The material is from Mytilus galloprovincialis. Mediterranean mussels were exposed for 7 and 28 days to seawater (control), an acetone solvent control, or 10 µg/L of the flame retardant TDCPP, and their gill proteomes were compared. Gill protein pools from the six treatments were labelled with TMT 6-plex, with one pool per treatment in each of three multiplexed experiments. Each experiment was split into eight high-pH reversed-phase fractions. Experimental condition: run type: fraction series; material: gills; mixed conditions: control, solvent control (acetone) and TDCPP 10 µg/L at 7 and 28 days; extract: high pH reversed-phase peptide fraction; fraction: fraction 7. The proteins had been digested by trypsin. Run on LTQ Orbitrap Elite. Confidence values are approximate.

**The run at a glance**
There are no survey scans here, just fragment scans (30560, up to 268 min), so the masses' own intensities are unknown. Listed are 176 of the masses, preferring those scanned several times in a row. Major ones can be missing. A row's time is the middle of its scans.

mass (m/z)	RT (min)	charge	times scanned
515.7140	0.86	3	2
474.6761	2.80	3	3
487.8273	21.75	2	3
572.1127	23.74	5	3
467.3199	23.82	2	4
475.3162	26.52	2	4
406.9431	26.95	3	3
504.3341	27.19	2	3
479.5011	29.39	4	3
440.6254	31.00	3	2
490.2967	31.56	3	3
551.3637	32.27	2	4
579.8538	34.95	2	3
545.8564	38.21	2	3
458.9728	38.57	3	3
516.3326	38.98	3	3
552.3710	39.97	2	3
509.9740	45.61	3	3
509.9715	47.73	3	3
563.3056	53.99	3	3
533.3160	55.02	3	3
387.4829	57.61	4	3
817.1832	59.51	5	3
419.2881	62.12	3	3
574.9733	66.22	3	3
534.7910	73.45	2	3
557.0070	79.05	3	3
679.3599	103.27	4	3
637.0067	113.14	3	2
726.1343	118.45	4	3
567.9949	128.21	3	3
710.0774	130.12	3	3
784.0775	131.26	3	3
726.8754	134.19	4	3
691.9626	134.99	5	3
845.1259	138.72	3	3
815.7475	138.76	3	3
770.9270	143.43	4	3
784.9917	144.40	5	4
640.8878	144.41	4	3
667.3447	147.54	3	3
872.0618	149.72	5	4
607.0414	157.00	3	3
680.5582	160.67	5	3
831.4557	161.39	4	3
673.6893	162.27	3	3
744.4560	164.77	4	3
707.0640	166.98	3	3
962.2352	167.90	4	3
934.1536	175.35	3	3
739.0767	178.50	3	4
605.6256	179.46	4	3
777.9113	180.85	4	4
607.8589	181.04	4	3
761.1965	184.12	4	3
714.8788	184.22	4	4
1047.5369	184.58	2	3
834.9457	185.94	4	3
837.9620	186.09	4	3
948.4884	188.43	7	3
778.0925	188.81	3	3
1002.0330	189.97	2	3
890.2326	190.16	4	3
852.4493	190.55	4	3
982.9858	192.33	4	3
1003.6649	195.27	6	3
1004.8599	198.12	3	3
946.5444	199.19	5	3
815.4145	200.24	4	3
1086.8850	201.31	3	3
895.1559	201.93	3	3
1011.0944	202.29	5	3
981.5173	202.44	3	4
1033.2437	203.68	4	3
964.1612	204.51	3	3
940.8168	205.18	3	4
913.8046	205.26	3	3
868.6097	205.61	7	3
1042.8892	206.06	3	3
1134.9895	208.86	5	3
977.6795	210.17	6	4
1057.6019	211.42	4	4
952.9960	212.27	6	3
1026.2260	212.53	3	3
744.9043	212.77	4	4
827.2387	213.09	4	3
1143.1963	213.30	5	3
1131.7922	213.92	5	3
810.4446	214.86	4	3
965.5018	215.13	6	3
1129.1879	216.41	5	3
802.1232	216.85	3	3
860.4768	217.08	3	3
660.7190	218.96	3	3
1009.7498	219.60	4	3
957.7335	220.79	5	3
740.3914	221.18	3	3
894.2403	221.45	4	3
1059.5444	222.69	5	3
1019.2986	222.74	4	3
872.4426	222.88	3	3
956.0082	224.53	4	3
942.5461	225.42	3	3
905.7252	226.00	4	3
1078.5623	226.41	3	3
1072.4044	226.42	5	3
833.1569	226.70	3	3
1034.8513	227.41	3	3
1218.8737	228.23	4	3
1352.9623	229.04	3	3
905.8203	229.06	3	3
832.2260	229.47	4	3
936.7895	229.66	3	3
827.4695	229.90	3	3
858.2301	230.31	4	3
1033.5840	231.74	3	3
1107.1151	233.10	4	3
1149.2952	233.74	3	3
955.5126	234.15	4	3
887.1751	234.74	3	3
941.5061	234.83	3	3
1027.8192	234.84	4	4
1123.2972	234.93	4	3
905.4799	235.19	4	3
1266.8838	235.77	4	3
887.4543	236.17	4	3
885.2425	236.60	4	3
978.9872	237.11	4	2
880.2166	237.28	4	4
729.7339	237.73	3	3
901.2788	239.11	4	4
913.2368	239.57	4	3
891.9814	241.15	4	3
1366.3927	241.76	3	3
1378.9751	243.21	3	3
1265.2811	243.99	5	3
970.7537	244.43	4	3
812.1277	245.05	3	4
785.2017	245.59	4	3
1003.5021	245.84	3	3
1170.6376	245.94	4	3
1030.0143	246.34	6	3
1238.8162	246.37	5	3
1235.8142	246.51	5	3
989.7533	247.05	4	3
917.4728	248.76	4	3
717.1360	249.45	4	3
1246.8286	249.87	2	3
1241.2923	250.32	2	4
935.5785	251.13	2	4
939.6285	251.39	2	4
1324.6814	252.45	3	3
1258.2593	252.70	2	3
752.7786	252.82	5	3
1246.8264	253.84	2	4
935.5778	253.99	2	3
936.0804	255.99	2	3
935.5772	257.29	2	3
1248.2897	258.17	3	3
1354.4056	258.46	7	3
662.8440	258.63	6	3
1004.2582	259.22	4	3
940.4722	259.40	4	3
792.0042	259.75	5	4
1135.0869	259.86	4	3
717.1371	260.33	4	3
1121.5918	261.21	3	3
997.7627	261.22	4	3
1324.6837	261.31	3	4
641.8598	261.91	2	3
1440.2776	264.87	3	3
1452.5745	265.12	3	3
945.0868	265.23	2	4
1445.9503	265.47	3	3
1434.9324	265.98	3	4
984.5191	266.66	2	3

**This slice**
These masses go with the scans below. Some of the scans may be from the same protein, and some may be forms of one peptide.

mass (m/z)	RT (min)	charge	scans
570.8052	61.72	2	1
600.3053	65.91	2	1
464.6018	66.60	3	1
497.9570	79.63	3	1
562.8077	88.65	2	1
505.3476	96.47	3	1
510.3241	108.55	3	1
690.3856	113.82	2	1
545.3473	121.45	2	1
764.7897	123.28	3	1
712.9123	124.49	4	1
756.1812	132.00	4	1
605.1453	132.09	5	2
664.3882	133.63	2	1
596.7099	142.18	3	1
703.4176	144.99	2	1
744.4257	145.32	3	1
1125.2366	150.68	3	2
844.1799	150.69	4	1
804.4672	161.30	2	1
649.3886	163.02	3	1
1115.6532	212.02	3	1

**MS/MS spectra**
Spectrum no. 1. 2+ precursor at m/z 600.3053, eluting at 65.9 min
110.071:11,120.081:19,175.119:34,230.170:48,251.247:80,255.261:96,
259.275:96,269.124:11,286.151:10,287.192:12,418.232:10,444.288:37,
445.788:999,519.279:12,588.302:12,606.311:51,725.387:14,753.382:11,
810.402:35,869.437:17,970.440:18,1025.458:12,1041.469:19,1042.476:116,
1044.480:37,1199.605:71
Fragment assignments:
y(1)	175.12
b(1)	287.19
b(2)	418.23
b(3)	519.28
b(4)	606.31
b(5)	753.38
b(6)	810.40
y(2)-NH3	286.15
b(4)-H2O	588.30
a(5)	725.39
precursor	1199.61
Imm-F	120.08
tag ion	230.17
Ranking:
- (+229.16)-GMTSFGSQR [0.90]
From: Transgelin (MGAL_10B011673, A0A8B6E9J1)

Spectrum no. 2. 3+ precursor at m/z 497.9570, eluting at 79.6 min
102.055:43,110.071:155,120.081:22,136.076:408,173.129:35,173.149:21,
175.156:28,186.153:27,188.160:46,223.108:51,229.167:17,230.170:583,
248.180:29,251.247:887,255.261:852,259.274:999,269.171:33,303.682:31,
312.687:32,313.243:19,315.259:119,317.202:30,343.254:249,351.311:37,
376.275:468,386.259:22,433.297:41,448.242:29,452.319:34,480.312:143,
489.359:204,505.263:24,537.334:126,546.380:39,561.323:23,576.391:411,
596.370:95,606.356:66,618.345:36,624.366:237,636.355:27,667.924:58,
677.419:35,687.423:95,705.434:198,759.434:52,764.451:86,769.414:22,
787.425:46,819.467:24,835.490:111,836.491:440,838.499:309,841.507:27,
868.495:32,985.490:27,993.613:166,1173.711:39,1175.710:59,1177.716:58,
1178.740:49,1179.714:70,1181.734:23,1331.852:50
Fragment assignments:
y(1)	376.28
y(2)	489.36
y(3)	576.39
y(4)	705.43
y(5)	868.50
b(1)	343.25
b(2)	480.31
b(3)	537.33
b(3)++	269.17
b(4)	624.37
b(4)++	312.69
b(5)	787.43
y(4)-H2O	687.42
b(4)-H2O	606.36
b(4)-H2O++	303.68
b(5)-H2O	769.41
b(7)-H2O	985.49
a(1)	315.26
a(2)	452.32
a(4)	596.37
a(5)	759.43
Imm-E	102.06
Imm-H	110.07
Imm-Y	136.08
tag ion	230.17
Ranking:
- (+229.16)-LHGSYESLK(+229.16) [0.99]
From: Calpain, invertebrate (MGAL_10B085742, A0A8B6BV54)

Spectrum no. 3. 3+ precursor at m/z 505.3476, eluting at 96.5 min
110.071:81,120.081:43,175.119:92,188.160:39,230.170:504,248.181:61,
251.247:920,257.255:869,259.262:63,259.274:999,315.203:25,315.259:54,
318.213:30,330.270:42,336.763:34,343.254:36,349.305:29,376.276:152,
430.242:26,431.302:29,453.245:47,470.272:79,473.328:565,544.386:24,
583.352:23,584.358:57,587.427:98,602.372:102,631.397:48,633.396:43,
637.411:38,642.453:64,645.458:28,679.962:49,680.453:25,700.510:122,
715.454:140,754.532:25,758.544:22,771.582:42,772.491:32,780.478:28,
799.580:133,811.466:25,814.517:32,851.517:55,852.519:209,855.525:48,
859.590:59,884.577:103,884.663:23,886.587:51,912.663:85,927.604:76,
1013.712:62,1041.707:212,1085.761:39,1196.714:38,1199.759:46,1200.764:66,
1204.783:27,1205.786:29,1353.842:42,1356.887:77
Fragment assignments:
y(1)	376.28
y(2)	473.33
y(3)	602.37
y(5)	814.52
y(6)	927.60
b(1)	587.43
b(2)	700.51
b(4)	912.66
b(5)	1041.71
y(3)-H2O	584.36
a(4)	884.66
a(5)	1013.71
tag ion	230.17
Ranking:
- (+229.16)-K(+229.16)IIVEPK(+229.16) [0.25]
- (+229.16)-K(+229.16)IVIPEK(+229.16) [0.10]
- something else [0.65]

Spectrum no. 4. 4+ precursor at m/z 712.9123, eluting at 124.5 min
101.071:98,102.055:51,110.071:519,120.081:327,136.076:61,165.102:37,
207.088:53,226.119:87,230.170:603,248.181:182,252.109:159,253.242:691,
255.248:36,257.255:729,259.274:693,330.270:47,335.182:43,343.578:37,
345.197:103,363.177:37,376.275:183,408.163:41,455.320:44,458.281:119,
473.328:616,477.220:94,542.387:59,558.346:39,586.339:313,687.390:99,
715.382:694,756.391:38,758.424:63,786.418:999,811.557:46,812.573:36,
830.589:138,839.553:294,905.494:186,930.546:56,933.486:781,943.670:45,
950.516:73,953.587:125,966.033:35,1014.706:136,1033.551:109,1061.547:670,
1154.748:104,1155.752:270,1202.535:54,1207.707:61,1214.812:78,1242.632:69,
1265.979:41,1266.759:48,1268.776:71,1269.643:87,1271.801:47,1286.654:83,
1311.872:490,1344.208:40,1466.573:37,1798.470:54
Fragment assignments:
y(1)	376.28
y(2)	473.33
y(3)	830.59
y(4)	943.67
y(5)	1014.71
y(7)	1214.81
y(8)	1311.87
b(1)	345.20
b(2)	458.28
b(3)	586.34
b(4)	715.38
b(5)	786.42
b(6)	933.49
b(7)	1061.55
b(9)	1286.65
y(2)-H2O	455.32
y(3)-H2O	812.57
a(3)	558.35
a(4)	687.39
a(5)	758.42
a(6)	905.49
a(7)	1033.55
int QP	226.12
int HN	252.11
int PQH	363.18
int PQHN	477.22
int ALK(+229.16)	542.39
int PSLALK(+229.16)	839.55
Imm-Q	101.07
Imm-E	102.06
Imm-H	110.07
Imm-F	120.08
tag ion	230.17
Ranking:
- (+229.16)-DLQEAFQPQHNPSLALK(+229.16)PK(+229.16) [0.99]
From: Caspase family p20 domain-containing protein (MGAL_10B031483, A0A8B6CGE4)

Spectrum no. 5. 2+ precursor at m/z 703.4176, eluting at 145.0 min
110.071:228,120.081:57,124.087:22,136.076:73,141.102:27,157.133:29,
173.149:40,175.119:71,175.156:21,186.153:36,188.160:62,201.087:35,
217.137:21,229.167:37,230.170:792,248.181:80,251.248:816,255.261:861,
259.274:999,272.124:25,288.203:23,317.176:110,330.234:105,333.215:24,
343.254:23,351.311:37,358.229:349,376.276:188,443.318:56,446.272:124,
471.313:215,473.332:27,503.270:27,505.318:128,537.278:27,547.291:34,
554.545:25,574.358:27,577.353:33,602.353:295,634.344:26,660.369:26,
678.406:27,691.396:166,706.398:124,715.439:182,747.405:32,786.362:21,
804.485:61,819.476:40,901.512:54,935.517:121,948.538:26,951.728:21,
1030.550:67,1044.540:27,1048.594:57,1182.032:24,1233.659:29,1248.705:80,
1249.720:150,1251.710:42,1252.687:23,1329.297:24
Fragment assignments:
y(1)	376.28
y(2)	505.32
y(3)	691.40
y(4)	804.49
y(5)	935.52
y(6)	1048.59
b(1)	358.23
b(2)	471.31
b(3)	602.35
b(4)	715.44
b(5)	901.51
b(6)	1030.55
a(1)	330.23
a(2)	443.32
a(3)	574.36
tag ion	230.17
Ranking:
- (+229.16)-QIMLWEK(+229.16) [0.99]
From: Coiled-coil domain-containing protein 40 (MGAL_10B003440, A0A8B6EYH3)

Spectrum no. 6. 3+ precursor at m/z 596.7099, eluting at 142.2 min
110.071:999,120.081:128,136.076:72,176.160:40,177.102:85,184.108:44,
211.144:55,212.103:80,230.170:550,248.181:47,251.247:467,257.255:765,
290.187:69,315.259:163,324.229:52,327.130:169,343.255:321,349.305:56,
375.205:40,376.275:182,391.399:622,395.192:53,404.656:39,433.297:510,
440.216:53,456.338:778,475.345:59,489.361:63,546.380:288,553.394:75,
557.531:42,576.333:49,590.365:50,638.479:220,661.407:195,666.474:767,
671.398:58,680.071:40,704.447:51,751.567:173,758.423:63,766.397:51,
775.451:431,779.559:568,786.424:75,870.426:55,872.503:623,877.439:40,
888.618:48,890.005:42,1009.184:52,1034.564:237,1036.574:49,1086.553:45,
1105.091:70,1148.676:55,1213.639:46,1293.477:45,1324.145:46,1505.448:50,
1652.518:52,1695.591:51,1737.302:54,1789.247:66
Fragment assignments:
y(1)	376.28
y(2)	433.30
y(3)	546.38
y(4)	661.41
y(5)	775.45
y(6)	872.50
b(1)	343.26
b(2)	456.34
b(3)	553.39
b(4)	666.47
b(5)	779.56
y(5)-NH3	758.42
a(1)	315.26
a(4)	638.48
a(5)	751.57
int PN-CO	184.11
int LP	211.14
int PN	212.10
int LPI	324.23
int PND	327.13
int PNDI	440.22
Imm-H	110.07
tag ion	230.17
Ranking:
- (+229.16)-ILPILHPNDIGK(+229.16) [0.99]
From: NAD-dependent epimerase/dehydratase domain-containing protein (MGAL_10B047431, A0A8B6CYG5)

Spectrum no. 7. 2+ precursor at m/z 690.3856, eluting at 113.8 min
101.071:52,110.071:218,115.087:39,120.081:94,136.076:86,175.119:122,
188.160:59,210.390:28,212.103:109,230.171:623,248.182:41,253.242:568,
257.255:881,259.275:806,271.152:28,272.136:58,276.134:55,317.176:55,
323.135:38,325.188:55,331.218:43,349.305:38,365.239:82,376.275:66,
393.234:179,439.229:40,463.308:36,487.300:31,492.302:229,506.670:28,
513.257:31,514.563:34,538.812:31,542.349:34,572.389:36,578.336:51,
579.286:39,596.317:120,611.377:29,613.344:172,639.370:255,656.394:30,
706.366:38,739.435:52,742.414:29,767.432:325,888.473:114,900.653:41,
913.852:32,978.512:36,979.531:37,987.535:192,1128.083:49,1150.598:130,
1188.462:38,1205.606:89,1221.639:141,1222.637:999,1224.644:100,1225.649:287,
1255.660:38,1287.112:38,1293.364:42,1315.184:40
Fragment assignments:
y(1)	175.12
y(5)	613.34
y(7)	888.47
y(8)	987.54
b(1)	393.23
b(2)	492.30
b(3)	639.37
b(4)	767.43
b(6)	978.51
y(2)-H2O	271.15
y(2)-NH3	272.14
y(5)-NH3	596.32
a(1)	365.24
a(3)	611.38
a(4)	739.44
int PNL	325.19
int PNLN	439.23
Imm-Q	101.07
Imm-F	120.08
Imm-Y	136.08
tag ion	230.17
Ranking:
- (+229.16)-YVFQPNLNR [0.99]
From: Fibronectin type-III domain-containing protein (MGAL_10B017627, A0A8B6DMW7)

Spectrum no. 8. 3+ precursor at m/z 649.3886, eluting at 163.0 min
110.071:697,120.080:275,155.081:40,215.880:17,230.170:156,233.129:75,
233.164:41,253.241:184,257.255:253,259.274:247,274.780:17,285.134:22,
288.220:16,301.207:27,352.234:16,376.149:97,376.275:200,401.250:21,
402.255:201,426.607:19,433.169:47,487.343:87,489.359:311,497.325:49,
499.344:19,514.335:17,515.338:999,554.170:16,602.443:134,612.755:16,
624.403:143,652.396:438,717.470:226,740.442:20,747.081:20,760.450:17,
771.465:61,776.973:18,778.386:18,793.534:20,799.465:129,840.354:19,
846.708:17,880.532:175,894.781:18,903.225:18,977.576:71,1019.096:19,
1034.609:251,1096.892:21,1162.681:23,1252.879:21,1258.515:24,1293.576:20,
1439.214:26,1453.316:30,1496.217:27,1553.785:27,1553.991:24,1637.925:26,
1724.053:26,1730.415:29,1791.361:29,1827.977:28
Fragment assignments:
y(1)	376.28
y(2)	489.36
y(3)	602.44
y(4)	717.47
y(5)	880.53
y(6)	977.58
y(7)	1034.61
b(1)	301.21
b(2)	402.26
b(3)	515.34
b(4)	652.40
b(5)	799.47
b(3)-H2O	497.33
a(3)	487.34
a(4)	624.40
a(5)	771.47
int GP	155.08
int HF	285.13
int PYD	376.15
int GPYD	433.17
Imm-H	110.07
Imm-F	120.08
tag ion	230.17
Ranking:
- (+229.16)-ATLHFIGPYDILK(+229.16) [0.99]
From: Uncharacterized protein (MGAL_10B007446, A0A8B6CXF7)

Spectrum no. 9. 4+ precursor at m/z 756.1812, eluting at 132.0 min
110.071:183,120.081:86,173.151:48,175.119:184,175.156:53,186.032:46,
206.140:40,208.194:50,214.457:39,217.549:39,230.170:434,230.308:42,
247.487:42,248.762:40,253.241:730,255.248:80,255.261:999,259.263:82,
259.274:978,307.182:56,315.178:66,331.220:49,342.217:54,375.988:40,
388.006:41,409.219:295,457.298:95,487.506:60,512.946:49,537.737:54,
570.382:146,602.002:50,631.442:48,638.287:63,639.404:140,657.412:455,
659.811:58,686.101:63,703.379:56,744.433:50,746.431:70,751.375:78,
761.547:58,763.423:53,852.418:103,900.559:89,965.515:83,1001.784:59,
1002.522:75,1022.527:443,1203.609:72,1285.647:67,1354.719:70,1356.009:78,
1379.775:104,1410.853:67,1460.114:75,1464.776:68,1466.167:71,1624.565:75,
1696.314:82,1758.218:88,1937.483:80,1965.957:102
Fragment assignments:
y(1)	175.12
y(3)	409.22
y(5)	638.29
y(6)	751.38
y(7)	852.42
y(8)	965.52
y(9)	1022.53
y(10)	1379.78
b(1)	331.22
b(4)	900.56
b(9)-H2O++	763.42
Imm-H	110.07
Imm-F	120.08
tag ion	230.17
Ranking:
- (+229.16)-TK(+229.16)PDHTYEIVK(+229.16)GLTINDFSR [0.99]
From: Malate dehydrogenase (MGAL_10B049307, Q3S892)

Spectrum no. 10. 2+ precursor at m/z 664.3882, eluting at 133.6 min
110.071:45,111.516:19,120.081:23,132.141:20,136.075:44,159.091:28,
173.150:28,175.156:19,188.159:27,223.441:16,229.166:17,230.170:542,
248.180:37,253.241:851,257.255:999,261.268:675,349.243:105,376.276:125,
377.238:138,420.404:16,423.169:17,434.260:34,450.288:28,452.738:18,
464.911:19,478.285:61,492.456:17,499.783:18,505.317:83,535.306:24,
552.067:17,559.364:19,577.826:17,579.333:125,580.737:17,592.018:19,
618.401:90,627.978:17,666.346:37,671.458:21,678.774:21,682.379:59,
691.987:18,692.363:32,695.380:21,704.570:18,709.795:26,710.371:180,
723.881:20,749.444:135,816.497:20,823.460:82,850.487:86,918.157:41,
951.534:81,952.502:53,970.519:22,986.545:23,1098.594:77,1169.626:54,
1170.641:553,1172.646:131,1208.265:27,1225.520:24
Fragment assignments:
y(1)	376.28
y(2)	505.32
y(3)	618.40
y(4)	749.44
y(5)	850.49
y(6)	951.53
b(1)	377.24
b(2)	478.29
b(3)	579.33
b(4)	710.37
b(5)	823.46
b(6)	952.50
b(4)-H2O	692.36
a(1)	349.24
a(2)	450.29
a(4)	682.38
Imm-F	120.08
tag ion	230.17
Ranking:
- (+229.16)-FTTMLEK(+229.16) [0.99]
From: Uncharacterized protein (MGAL_10B007446, A0A8B6CXF7)

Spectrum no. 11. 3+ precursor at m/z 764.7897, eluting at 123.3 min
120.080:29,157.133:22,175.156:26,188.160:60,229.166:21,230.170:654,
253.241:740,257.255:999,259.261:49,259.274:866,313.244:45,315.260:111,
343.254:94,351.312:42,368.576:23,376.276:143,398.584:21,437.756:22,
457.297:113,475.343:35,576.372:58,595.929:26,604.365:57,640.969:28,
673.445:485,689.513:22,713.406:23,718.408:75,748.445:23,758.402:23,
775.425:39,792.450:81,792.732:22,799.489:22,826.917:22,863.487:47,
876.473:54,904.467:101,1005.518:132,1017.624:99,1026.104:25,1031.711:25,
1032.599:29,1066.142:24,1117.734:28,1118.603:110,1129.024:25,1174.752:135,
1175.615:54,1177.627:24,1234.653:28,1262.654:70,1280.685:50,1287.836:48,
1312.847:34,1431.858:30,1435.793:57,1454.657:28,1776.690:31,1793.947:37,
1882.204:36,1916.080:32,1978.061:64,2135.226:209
Fragment assignments:
y(1)	376.28
y(2)	475.34
y(4)	673.45
y(6)	1117.73
y(7)	1174.75
y(8)	1287.84
b(1)	343.25
b(2)	457.30
b(3)	604.37
b(4)	718.41
b(5)	775.43
b(6)	904.47
b(7)	1005.52
b(8)	1118.60
b(9)	1175.62
b(10)	1262.65
b(5)-NH3	758.40
a(1)	315.26
a(3)	576.37
a(6)	876.47
a(10)	1234.65
Imm-F	120.08
tag ion	230.17
Ranking:
- (+229.16)-LNFNGETIGSK(+229.16)PTVK(+229.16) [0.99]
From: Transgelin (MGAL_10B011673, A0A8B6E9J1)

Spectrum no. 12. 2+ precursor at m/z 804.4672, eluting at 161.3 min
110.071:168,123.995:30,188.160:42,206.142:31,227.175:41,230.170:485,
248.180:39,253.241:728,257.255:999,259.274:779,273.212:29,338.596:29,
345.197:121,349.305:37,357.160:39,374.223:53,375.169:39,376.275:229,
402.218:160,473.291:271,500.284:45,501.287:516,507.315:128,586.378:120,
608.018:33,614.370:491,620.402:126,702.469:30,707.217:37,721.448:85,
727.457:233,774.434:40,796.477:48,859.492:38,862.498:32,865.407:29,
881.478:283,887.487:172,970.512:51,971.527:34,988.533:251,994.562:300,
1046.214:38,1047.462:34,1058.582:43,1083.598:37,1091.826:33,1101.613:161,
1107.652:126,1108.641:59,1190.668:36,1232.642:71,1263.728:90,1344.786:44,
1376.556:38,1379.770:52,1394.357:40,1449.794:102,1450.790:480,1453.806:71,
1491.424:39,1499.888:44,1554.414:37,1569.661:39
Fragment assignments:
y(1)	376.28
y(2)	507.32
y(3)	620.40
y(4)	721.45
y(5)	881.48
y(6)	994.56
y(7)	1107.65
y(9)	1263.73
b(1)	345.20
b(2)	402.22
b(3)	501.29
b(4)	614.37
b(5)	727.46
b(6)	887.49
b(7)	988.53
b(8)	1101.61
b(8)-H2O	1083.60
a(2)	374.22
a(3)	473.29
a(4)	586.38
a(6)	859.49
int IL	227.18
int LC(+57.02)T-H2O	357.16
int LC(+57.02)T	375.17
tag ion	230.17
Ranking:
- (+229.16)-DGVILC(+57.02)TLMK(+229.16) [0.99]
From: Transgelin (MGAL_10B011673, A0A8B6E9J1)

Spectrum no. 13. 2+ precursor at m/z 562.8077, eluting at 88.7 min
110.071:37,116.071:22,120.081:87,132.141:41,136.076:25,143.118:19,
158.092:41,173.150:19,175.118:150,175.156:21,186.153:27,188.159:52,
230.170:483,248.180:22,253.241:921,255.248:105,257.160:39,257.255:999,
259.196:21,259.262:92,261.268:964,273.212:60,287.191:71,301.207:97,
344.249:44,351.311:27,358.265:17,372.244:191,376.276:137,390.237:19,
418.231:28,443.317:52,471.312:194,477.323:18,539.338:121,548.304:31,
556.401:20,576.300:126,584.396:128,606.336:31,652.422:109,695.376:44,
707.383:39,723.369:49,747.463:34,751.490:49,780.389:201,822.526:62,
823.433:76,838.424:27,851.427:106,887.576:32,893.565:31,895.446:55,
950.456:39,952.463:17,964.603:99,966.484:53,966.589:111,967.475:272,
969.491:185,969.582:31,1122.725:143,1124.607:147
Fragment assignments:
y(1)	175.12
y(6)	606.34
y(7)	707.38
y(8)	838.42
b(1)	287.19
b(2)	418.23
b(4)	576.30
b(5)	723.37
b(6)	780.39
b(7)	851.43
y(1)-NH3	158.09
y(2)-NH3	257.16
a(1)	259.20
a(2)	390.24
a(4)	548.30
a(5)	695.38
a(7)	823.43
precursor	1124.61
Imm-F	120.08
tag ion	230.17
Ranking:
- (+229.16)-GMTGFGAVR [0.90]
From: Transgelin (MGAL_10B011673, A0A8B6E9J1)

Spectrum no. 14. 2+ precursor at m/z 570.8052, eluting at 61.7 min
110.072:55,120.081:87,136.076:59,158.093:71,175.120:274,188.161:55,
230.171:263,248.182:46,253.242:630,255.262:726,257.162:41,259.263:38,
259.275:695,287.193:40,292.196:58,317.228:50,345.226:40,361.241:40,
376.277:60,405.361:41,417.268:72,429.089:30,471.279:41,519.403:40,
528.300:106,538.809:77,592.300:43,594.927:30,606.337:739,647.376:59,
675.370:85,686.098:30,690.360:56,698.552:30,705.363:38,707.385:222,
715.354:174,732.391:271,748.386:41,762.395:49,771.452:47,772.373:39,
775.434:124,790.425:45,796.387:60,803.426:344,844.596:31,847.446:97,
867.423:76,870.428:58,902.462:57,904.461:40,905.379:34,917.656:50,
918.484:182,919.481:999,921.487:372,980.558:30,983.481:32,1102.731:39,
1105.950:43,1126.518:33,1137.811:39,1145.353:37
Compared with scan 13, this peptide measures about 16.00 Da heavier. Shared peaks include scan 13's b(1), y(1), y(6) and y(7). Moved by the same mass: that scan's b(4) to 592.30, b(6) to 796.39, b(7) to 867.42.
Fragment assignments:
y(1)	175.12
y(3)	345.23
y(6)	606.34
y(7)	707.39
b(1)	287.19
b(4)	592.30
b(6)	796.39
b(7)	867.42
y(1)-NH3	158.09
y(2)-NH3	257.16
y(7)-NH3	690.36
y(8)-CH4SO	790.43
b(3)-CH4SO	471.28
b(4)-CH4SO	528.30
b(5)-CH4SO	675.37
b(6)-CH4SO	732.39
b(7)-CH4SO	803.43
precursor-CH4SO++	538.81
Imm-F	120.08
tag ion	230.17
Ranking:
- (+229.16)-GM(+15.99)TGFGAVR [0.99]
From: Transgelin (MGAL_10B011673, A0A8B6E9J1)

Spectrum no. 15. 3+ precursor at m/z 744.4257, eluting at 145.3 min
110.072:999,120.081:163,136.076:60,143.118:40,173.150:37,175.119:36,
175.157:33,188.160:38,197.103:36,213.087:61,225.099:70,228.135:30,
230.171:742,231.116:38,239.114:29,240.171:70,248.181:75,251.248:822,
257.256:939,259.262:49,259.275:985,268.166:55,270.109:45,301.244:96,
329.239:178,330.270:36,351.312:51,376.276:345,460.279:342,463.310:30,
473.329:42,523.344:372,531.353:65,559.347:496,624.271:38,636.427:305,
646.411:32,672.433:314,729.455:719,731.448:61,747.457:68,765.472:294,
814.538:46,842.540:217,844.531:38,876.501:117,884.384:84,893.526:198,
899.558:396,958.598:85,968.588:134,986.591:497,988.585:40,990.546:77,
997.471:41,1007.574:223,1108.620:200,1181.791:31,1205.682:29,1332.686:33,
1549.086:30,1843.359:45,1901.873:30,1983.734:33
Fragment assignments:
y(1)	376.28
y(2)	523.34
y(3)	636.43
y(4)	765.47
y(5)	893.53
y(6)	1007.57
y(7)	1108.62
b(1)	329.24
b(2)	460.28
b(3)	559.35
b(4)	672.43
b(5)	729.46
b(6)	842.54
b(7)	899.56
b(8)	986.59
y(4)-H2O	747.46
y(5)-NH3	876.50
y(6)-NH3	990.55
b(8)-H2O	968.59
a(1)	301.24
a(3)	531.35
a(6)	814.54
a(8)	958.60
int SH-CO	197.10
int SH	225.10
int GIG	228.14
int MV	231.12
int HT	239.11
Imm-H	110.07
Imm-F	120.08
tag ion	230.17
Ranking:
- (+229.16)-VMVIGIGSHTNQELFK(+229.16) [0.99]
From: Uncharacterized protein (MGAL_10B066069, A0A8B6GT18)

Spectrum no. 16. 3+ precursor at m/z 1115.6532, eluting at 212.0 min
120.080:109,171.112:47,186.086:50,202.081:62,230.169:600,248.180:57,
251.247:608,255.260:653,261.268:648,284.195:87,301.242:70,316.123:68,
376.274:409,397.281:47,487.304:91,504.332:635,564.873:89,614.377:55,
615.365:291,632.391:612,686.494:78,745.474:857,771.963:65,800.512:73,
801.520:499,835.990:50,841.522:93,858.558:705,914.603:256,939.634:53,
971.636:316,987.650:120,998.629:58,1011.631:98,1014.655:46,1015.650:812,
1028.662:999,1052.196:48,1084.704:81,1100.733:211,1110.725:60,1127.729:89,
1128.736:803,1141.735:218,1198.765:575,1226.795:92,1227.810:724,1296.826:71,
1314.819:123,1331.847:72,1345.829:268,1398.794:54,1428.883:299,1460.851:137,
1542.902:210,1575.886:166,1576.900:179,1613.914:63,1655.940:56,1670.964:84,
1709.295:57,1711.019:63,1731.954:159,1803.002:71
Fragment assignments:
y(1)	376.27
y(2)	504.33
y(3)	632.39
y(4)	745.47
y(5)	858.56
y(6)	971.64
y(7)	1028.66
y(8)	1141.74
y(9)	1198.77
y(10)	1345.83
y(11)	1460.85
y(12)	1575.89
y(15)	1803.00
b(2)	686.49
b(3)	801.52
b(4)	914.60
b(5)	1015.65
b(6)	1128.74
b(6)++	564.87
b(7)	1227.81
b(8)	1314.82
b(9)	1428.88
b(10)	1542.90
b(10)++	771.96
b(12)	1670.96
b(12)++	835.99
y(2)-NH3	487.30
y(3)-H2O	614.38
y(3)-NH3	615.37
y(5)-NH3	841.52
y(7)-NH3	1011.63
b(5)-NH3	998.63
b(6)-H2O	1110.73
b(8)-H2O	1296.83
a(1)	301.24
a(5)	987.65
a(6)	1100.73
int GL	171.11
int NA	186.09
int SN	202.08
int LGL	284.20
int SNN	316.12
int LGLL	397.28
Imm-F	120.08
tag ion	230.17
y(12) iso1	1576.90
Ranking:
- (+229.16)-VK(+229.16)DLTIVSNNAGVDDFGLGLLLQQK(+229.16) [0.99]
From: Succinyl-CoA:3-ketoacid-coenzyme A transferase (MGAL_10B079611, A0A8B6FUS2)

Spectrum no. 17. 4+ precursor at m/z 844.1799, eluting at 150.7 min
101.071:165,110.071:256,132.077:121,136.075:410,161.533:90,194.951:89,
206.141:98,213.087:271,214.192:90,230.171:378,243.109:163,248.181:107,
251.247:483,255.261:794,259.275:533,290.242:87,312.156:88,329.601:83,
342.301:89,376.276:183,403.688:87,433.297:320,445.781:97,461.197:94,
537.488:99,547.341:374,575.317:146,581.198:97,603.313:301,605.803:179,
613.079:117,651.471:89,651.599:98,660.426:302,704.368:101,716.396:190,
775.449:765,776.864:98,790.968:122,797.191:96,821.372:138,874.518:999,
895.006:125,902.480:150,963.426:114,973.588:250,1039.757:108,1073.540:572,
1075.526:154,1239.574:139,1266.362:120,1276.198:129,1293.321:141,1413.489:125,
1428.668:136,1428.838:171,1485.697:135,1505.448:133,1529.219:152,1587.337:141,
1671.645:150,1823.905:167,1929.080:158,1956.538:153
Fragment assignments:
y(1)	376.28
y(2)	433.30
y(3)	547.34
y(4)	660.43
y(5)	775.45
y(6)	874.52
y(7)	973.59
b(3)	603.31
b(4)	716.40
b(5)	902.48
b(7)	1073.54
b(8)++	605.80
a(3)	575.32
int PD	213.09
int NQ	243.11
int PDV	312.16
Imm-Q	101.07
Imm-H	110.07
Imm-Y	136.08
tag ion	230.17
Ranking:
- (+229.16)-NC(+57.02)VIWGNHSSTQYPDVNQAVVDLNGK(+229.16) [0.99]
From: Malate dehydrogenase (MGAL_10B049307, Q3S892)

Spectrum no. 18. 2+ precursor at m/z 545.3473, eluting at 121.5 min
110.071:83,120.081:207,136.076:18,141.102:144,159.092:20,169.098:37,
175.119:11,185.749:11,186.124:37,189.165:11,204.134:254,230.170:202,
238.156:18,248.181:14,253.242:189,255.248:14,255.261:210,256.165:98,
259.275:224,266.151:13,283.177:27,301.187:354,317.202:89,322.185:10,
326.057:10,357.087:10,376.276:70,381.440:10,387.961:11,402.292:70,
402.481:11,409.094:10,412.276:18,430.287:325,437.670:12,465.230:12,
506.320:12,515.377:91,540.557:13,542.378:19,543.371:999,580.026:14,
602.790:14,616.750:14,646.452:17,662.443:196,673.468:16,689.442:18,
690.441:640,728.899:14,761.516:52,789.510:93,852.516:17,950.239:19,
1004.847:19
Fragment assignments: no ion series assigned
Ranking: unassigned

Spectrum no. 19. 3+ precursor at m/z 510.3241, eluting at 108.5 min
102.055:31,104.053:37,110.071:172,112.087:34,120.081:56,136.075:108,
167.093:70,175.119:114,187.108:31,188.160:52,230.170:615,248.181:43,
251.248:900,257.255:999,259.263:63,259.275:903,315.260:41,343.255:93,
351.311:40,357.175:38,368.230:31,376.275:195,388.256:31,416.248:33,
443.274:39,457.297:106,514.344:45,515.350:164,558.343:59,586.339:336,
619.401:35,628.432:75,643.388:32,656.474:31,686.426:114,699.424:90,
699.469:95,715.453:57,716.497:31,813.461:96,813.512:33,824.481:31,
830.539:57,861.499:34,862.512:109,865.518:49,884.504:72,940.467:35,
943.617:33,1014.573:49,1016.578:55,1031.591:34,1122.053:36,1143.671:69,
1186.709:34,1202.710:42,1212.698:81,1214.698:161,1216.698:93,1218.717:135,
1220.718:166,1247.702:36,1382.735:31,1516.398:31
Fragment assignments:
y(1)	376.28
y(4)	716.50
y(5)	830.54
y(6)	943.62
y(8)	1186.71
b(1)	343.26
b(2)	457.30
b(3)	586.34
b(4)	699.42
b(5)	813.46
b(6)	884.50
y(2)-NH3	515.35
y(3)-NH3	628.43
y(4)-NH3	699.47
y(5)-NH3	813.51
a(1)	315.26
a(3)	558.34
int NEL	357.18
Imm-E	102.06
Imm-R-NH3	112.09
tag ion	230.17
Ranking:
- (+229.16)-LNELNALRK(+229.16) [0.99]
From: Coiled-coil domain-containing protein 40 (MGAL_10B003440, A0A8B6EYH3)

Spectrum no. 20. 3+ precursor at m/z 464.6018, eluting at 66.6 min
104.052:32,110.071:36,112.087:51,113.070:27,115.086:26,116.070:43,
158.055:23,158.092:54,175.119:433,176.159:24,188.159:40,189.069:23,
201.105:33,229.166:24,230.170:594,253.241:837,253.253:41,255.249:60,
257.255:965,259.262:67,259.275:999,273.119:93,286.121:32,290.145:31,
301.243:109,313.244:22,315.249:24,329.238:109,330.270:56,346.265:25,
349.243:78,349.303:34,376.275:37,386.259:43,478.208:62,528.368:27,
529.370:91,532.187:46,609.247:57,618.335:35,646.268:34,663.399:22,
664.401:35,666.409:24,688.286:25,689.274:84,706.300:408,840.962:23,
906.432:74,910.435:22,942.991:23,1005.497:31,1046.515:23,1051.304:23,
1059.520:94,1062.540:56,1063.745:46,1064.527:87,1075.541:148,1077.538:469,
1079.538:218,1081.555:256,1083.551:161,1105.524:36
Fragment assignments:
y(1)	175.12
y(2)	290.15
y(4)	478.21
y(5)	609.25
y(6)	706.30
b(1)	329.24
y(1)-NH3	158.09
y(2)-NH3	273.12
y(6)-H2O	688.29
y(6)-NH3	689.27
a(1)	301.24
Imm-M	104.05
Imm-R-NH3	112.09
tag ion	230.17
Ranking:
- (+229.16)-VK(+229.16)PMGMDR [0.99]
From: Transgelin (MGAL_10B011673, A0A8B6E9J1)

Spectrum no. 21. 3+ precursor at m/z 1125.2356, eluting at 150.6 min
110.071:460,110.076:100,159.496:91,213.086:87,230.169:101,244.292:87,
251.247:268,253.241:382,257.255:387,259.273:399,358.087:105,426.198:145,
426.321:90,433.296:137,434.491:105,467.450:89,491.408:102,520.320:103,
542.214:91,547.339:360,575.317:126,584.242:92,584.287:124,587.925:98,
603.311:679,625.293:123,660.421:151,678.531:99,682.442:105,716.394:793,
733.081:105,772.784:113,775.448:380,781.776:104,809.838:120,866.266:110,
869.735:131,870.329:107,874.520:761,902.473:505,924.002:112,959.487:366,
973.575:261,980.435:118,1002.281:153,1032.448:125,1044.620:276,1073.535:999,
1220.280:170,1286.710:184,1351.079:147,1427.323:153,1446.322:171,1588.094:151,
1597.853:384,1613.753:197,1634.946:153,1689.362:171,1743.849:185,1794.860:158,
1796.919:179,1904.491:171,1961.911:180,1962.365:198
Same neutral mass as scan 17, in a different charge state and at about the same time. Recurring here: scan 17's b(5), b(7), y(2), y(3), y(4), y(5), y(6) and y(7).
Fragment assignments:
y(2)	433.30
y(3)	547.34
y(4)	660.42
y(5)	775.45
y(6)	874.52
y(7)	973.58
y(8)	1044.62
y(10)	1286.71
y(13)	1597.85
b(3)	603.31
b(4)	716.39
b(5)	902.47
b(6)	959.49
b(7)	1073.54
b(12)	1613.75
a(3)	575.32
int PD	213.09
int PDVN	426.20
int PDVNQA	625.29
Imm-H	110.07
tag ion	230.17
Ranking:
- (+229.16)-NC(+57.02)VIWGNHSSTQYPDVNQAVVDLNGK(+229.16) [0.99]
From: Malate dehydrogenase (MGAL_10B049307, Q3S892)

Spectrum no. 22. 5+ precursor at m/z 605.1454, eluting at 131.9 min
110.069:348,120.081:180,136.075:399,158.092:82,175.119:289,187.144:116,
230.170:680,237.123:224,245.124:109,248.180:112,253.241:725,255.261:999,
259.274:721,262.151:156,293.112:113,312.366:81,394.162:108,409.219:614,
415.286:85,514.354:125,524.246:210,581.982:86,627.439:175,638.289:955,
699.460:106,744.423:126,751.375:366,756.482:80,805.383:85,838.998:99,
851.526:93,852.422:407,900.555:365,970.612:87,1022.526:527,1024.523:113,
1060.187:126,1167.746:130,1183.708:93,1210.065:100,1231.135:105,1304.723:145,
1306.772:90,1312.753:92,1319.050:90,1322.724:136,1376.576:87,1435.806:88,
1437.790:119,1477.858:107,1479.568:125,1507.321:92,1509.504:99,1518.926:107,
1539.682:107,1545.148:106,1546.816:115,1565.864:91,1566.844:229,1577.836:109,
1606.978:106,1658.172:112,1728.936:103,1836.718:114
Same neutral mass as scan 9, at another charge and at about the same time. Recurring here: that scan's b(4), y(1), y(3), y(5), y(6), y(7) and y(9).
Fragment assignments:
y(1)	175.12
y(2)	262.15
y(3)	409.22
y(4)	524.25
y(5)	638.29
y(6)	751.38
y(7)	852.42
y(9)	1022.53
b(4)	900.56
y(1)-NH3	158.09
y(2)-NH3	245.12
b(15)-H2O++	1183.71
int TYE	394.16
int VK(+229.16)G	514.35
int IVK(+229.16)G	627.44
int EIVK(+229.16)	699.46
Imm-H	110.07
Imm-F	120.08
Imm-Y	136.08
tag ion	230.17
Ranking:
- (+229.16)-TK(+229.16)PDHTYEIVK(+229.16)GLTINDFSR [0.90]
From: Malate dehydrogenase (MGAL_10B049307, Q3S892)

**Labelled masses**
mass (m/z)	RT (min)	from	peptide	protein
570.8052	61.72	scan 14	(+229.16)-GM(+15.99)TGFGAVR	Transgelin (A0A8B6E9J1)
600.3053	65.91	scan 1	(+229.16)-GMTSFGSQR	Transgelin (A0A8B6E9J1)
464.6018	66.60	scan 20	(+229.16)-VK(+229.16)PMGMDR	Transgelin (A0A8B6E9J1)
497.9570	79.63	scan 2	(+229.16)-LHGSYESLK(+229.16)	Calpain, invertebrate (A0A8B6BV54)
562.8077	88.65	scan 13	(+229.16)-GMTGFGAVR	Transgelin (A0A8B6E9J1)
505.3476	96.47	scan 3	(+229.16)-K(+229.16)IIVEPK(+229.16) (only a guess)	-
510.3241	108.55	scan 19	(+229.16)-LNELNALRK(+229.16)	Coiled-coil domain-containing protein 40 (A0A8B6EYH3)
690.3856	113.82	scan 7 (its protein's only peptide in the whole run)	(+229.16)-YVFQPNLNR	Fibronectin type-III domain-containing protein (A0A8B6DMW7) (rests on one peptide)
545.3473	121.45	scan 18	unknown	-
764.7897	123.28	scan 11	(+229.16)-LNFNGETIGSK(+229.16)PTVK(+229.16)	Transgelin (A0A8B6E9J1)
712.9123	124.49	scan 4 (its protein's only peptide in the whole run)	(+229.16)-DLQEAFQPQHNPSLALK(+229.16)PK(+229.16)	Caspase family p20 domain-containing protein (A0A8B6CGE4) (rests on one peptide)
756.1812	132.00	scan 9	(+229.16)-TK(+229.16)PDHTYEIVK(+229.16)GLTINDFSR	Malate dehydrogenase (Q3S892)
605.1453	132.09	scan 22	(+229.16)-TK(+229.16)PDHTYEIVK(+229.16)GLTINDFSR	Malate dehydrogenase (Q3S892)
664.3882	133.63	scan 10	(+229.16)-FTTMLEK(+229.16)	Uncharacterized protein (A0A8B6CXF7)
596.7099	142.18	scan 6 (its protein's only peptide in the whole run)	(+229.16)-ILPILHPNDIGK(+229.16)	NAD-dependent epimerase/dehydratase domain-containing protein (A0A8B6CYG5) (rests on one peptide)
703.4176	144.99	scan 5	(+229.16)-QIMLWEK(+229.16)	Coiled-coil domain-containing protein 40 (A0A8B6EYH3)
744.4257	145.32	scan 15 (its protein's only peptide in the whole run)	(+229.16)-VMVIGIGSHTNQELFK(+229.16)	Uncharacterized protein (A0A8B6GT18) (rests on one peptide)
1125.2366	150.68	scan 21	(+229.16)-NC(+57.02)VIWGNHSSTQYPDVNQAVVDLNGK(+229.16)	Malate dehydrogenase (Q3S892)
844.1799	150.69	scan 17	(+229.16)-NC(+57.02)VIWGNHSSTQYPDVNQAVVDLNGK(+229.16)	Malate dehydrogenase (Q3S892)
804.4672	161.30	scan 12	(+229.16)-DGVILC(+57.02)TLMK(+229.16)	Transgelin (A0A8B6E9J1)
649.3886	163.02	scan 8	(+229.16)-ATLHFIGPYDILK(+229.16)	Uncharacterized protein (A0A8B6CXF7)
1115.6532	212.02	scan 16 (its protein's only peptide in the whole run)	(+229.16)-VK(+229.16)DLTIVSNNAGVDDFGLGLLLQQK(+229.16)	Succinyl-CoA:3-ketoacid-coenzyme A transferase (A0A8B6FUS2) (rests on one peptide)

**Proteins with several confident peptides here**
- Scans 1, 11, 12, 13, 14 and 20: 5 peptides of Transgelin (MGAL_10B011673, A0A8B6E9J1). These scans cover residues 5-12, 55-64, 229-237, 349-357 and 404-418 of its 614 residues.
- Scans 5 and 19: 2 peptides of Coiled-coil domain-containing protein 40 (MGAL_10B003440, A0A8B6EYH3). These scans cover residues 138-146 and 436-442 of its 671 residues.
- Scans 8 and 10: 2 peptides of Uncharacterized protein (MGAL_10B007446, A0A8B6CXF7). These scans cover residues 137-143 and 291-303 of its 328 residues.
- Scans 9, 17, 21 and 22: 2 peptides of Malate dehydrogenase (MGAL_10B049307, Q3S892). These scans cover residues 180-205 and 291-310 of its 333 residues.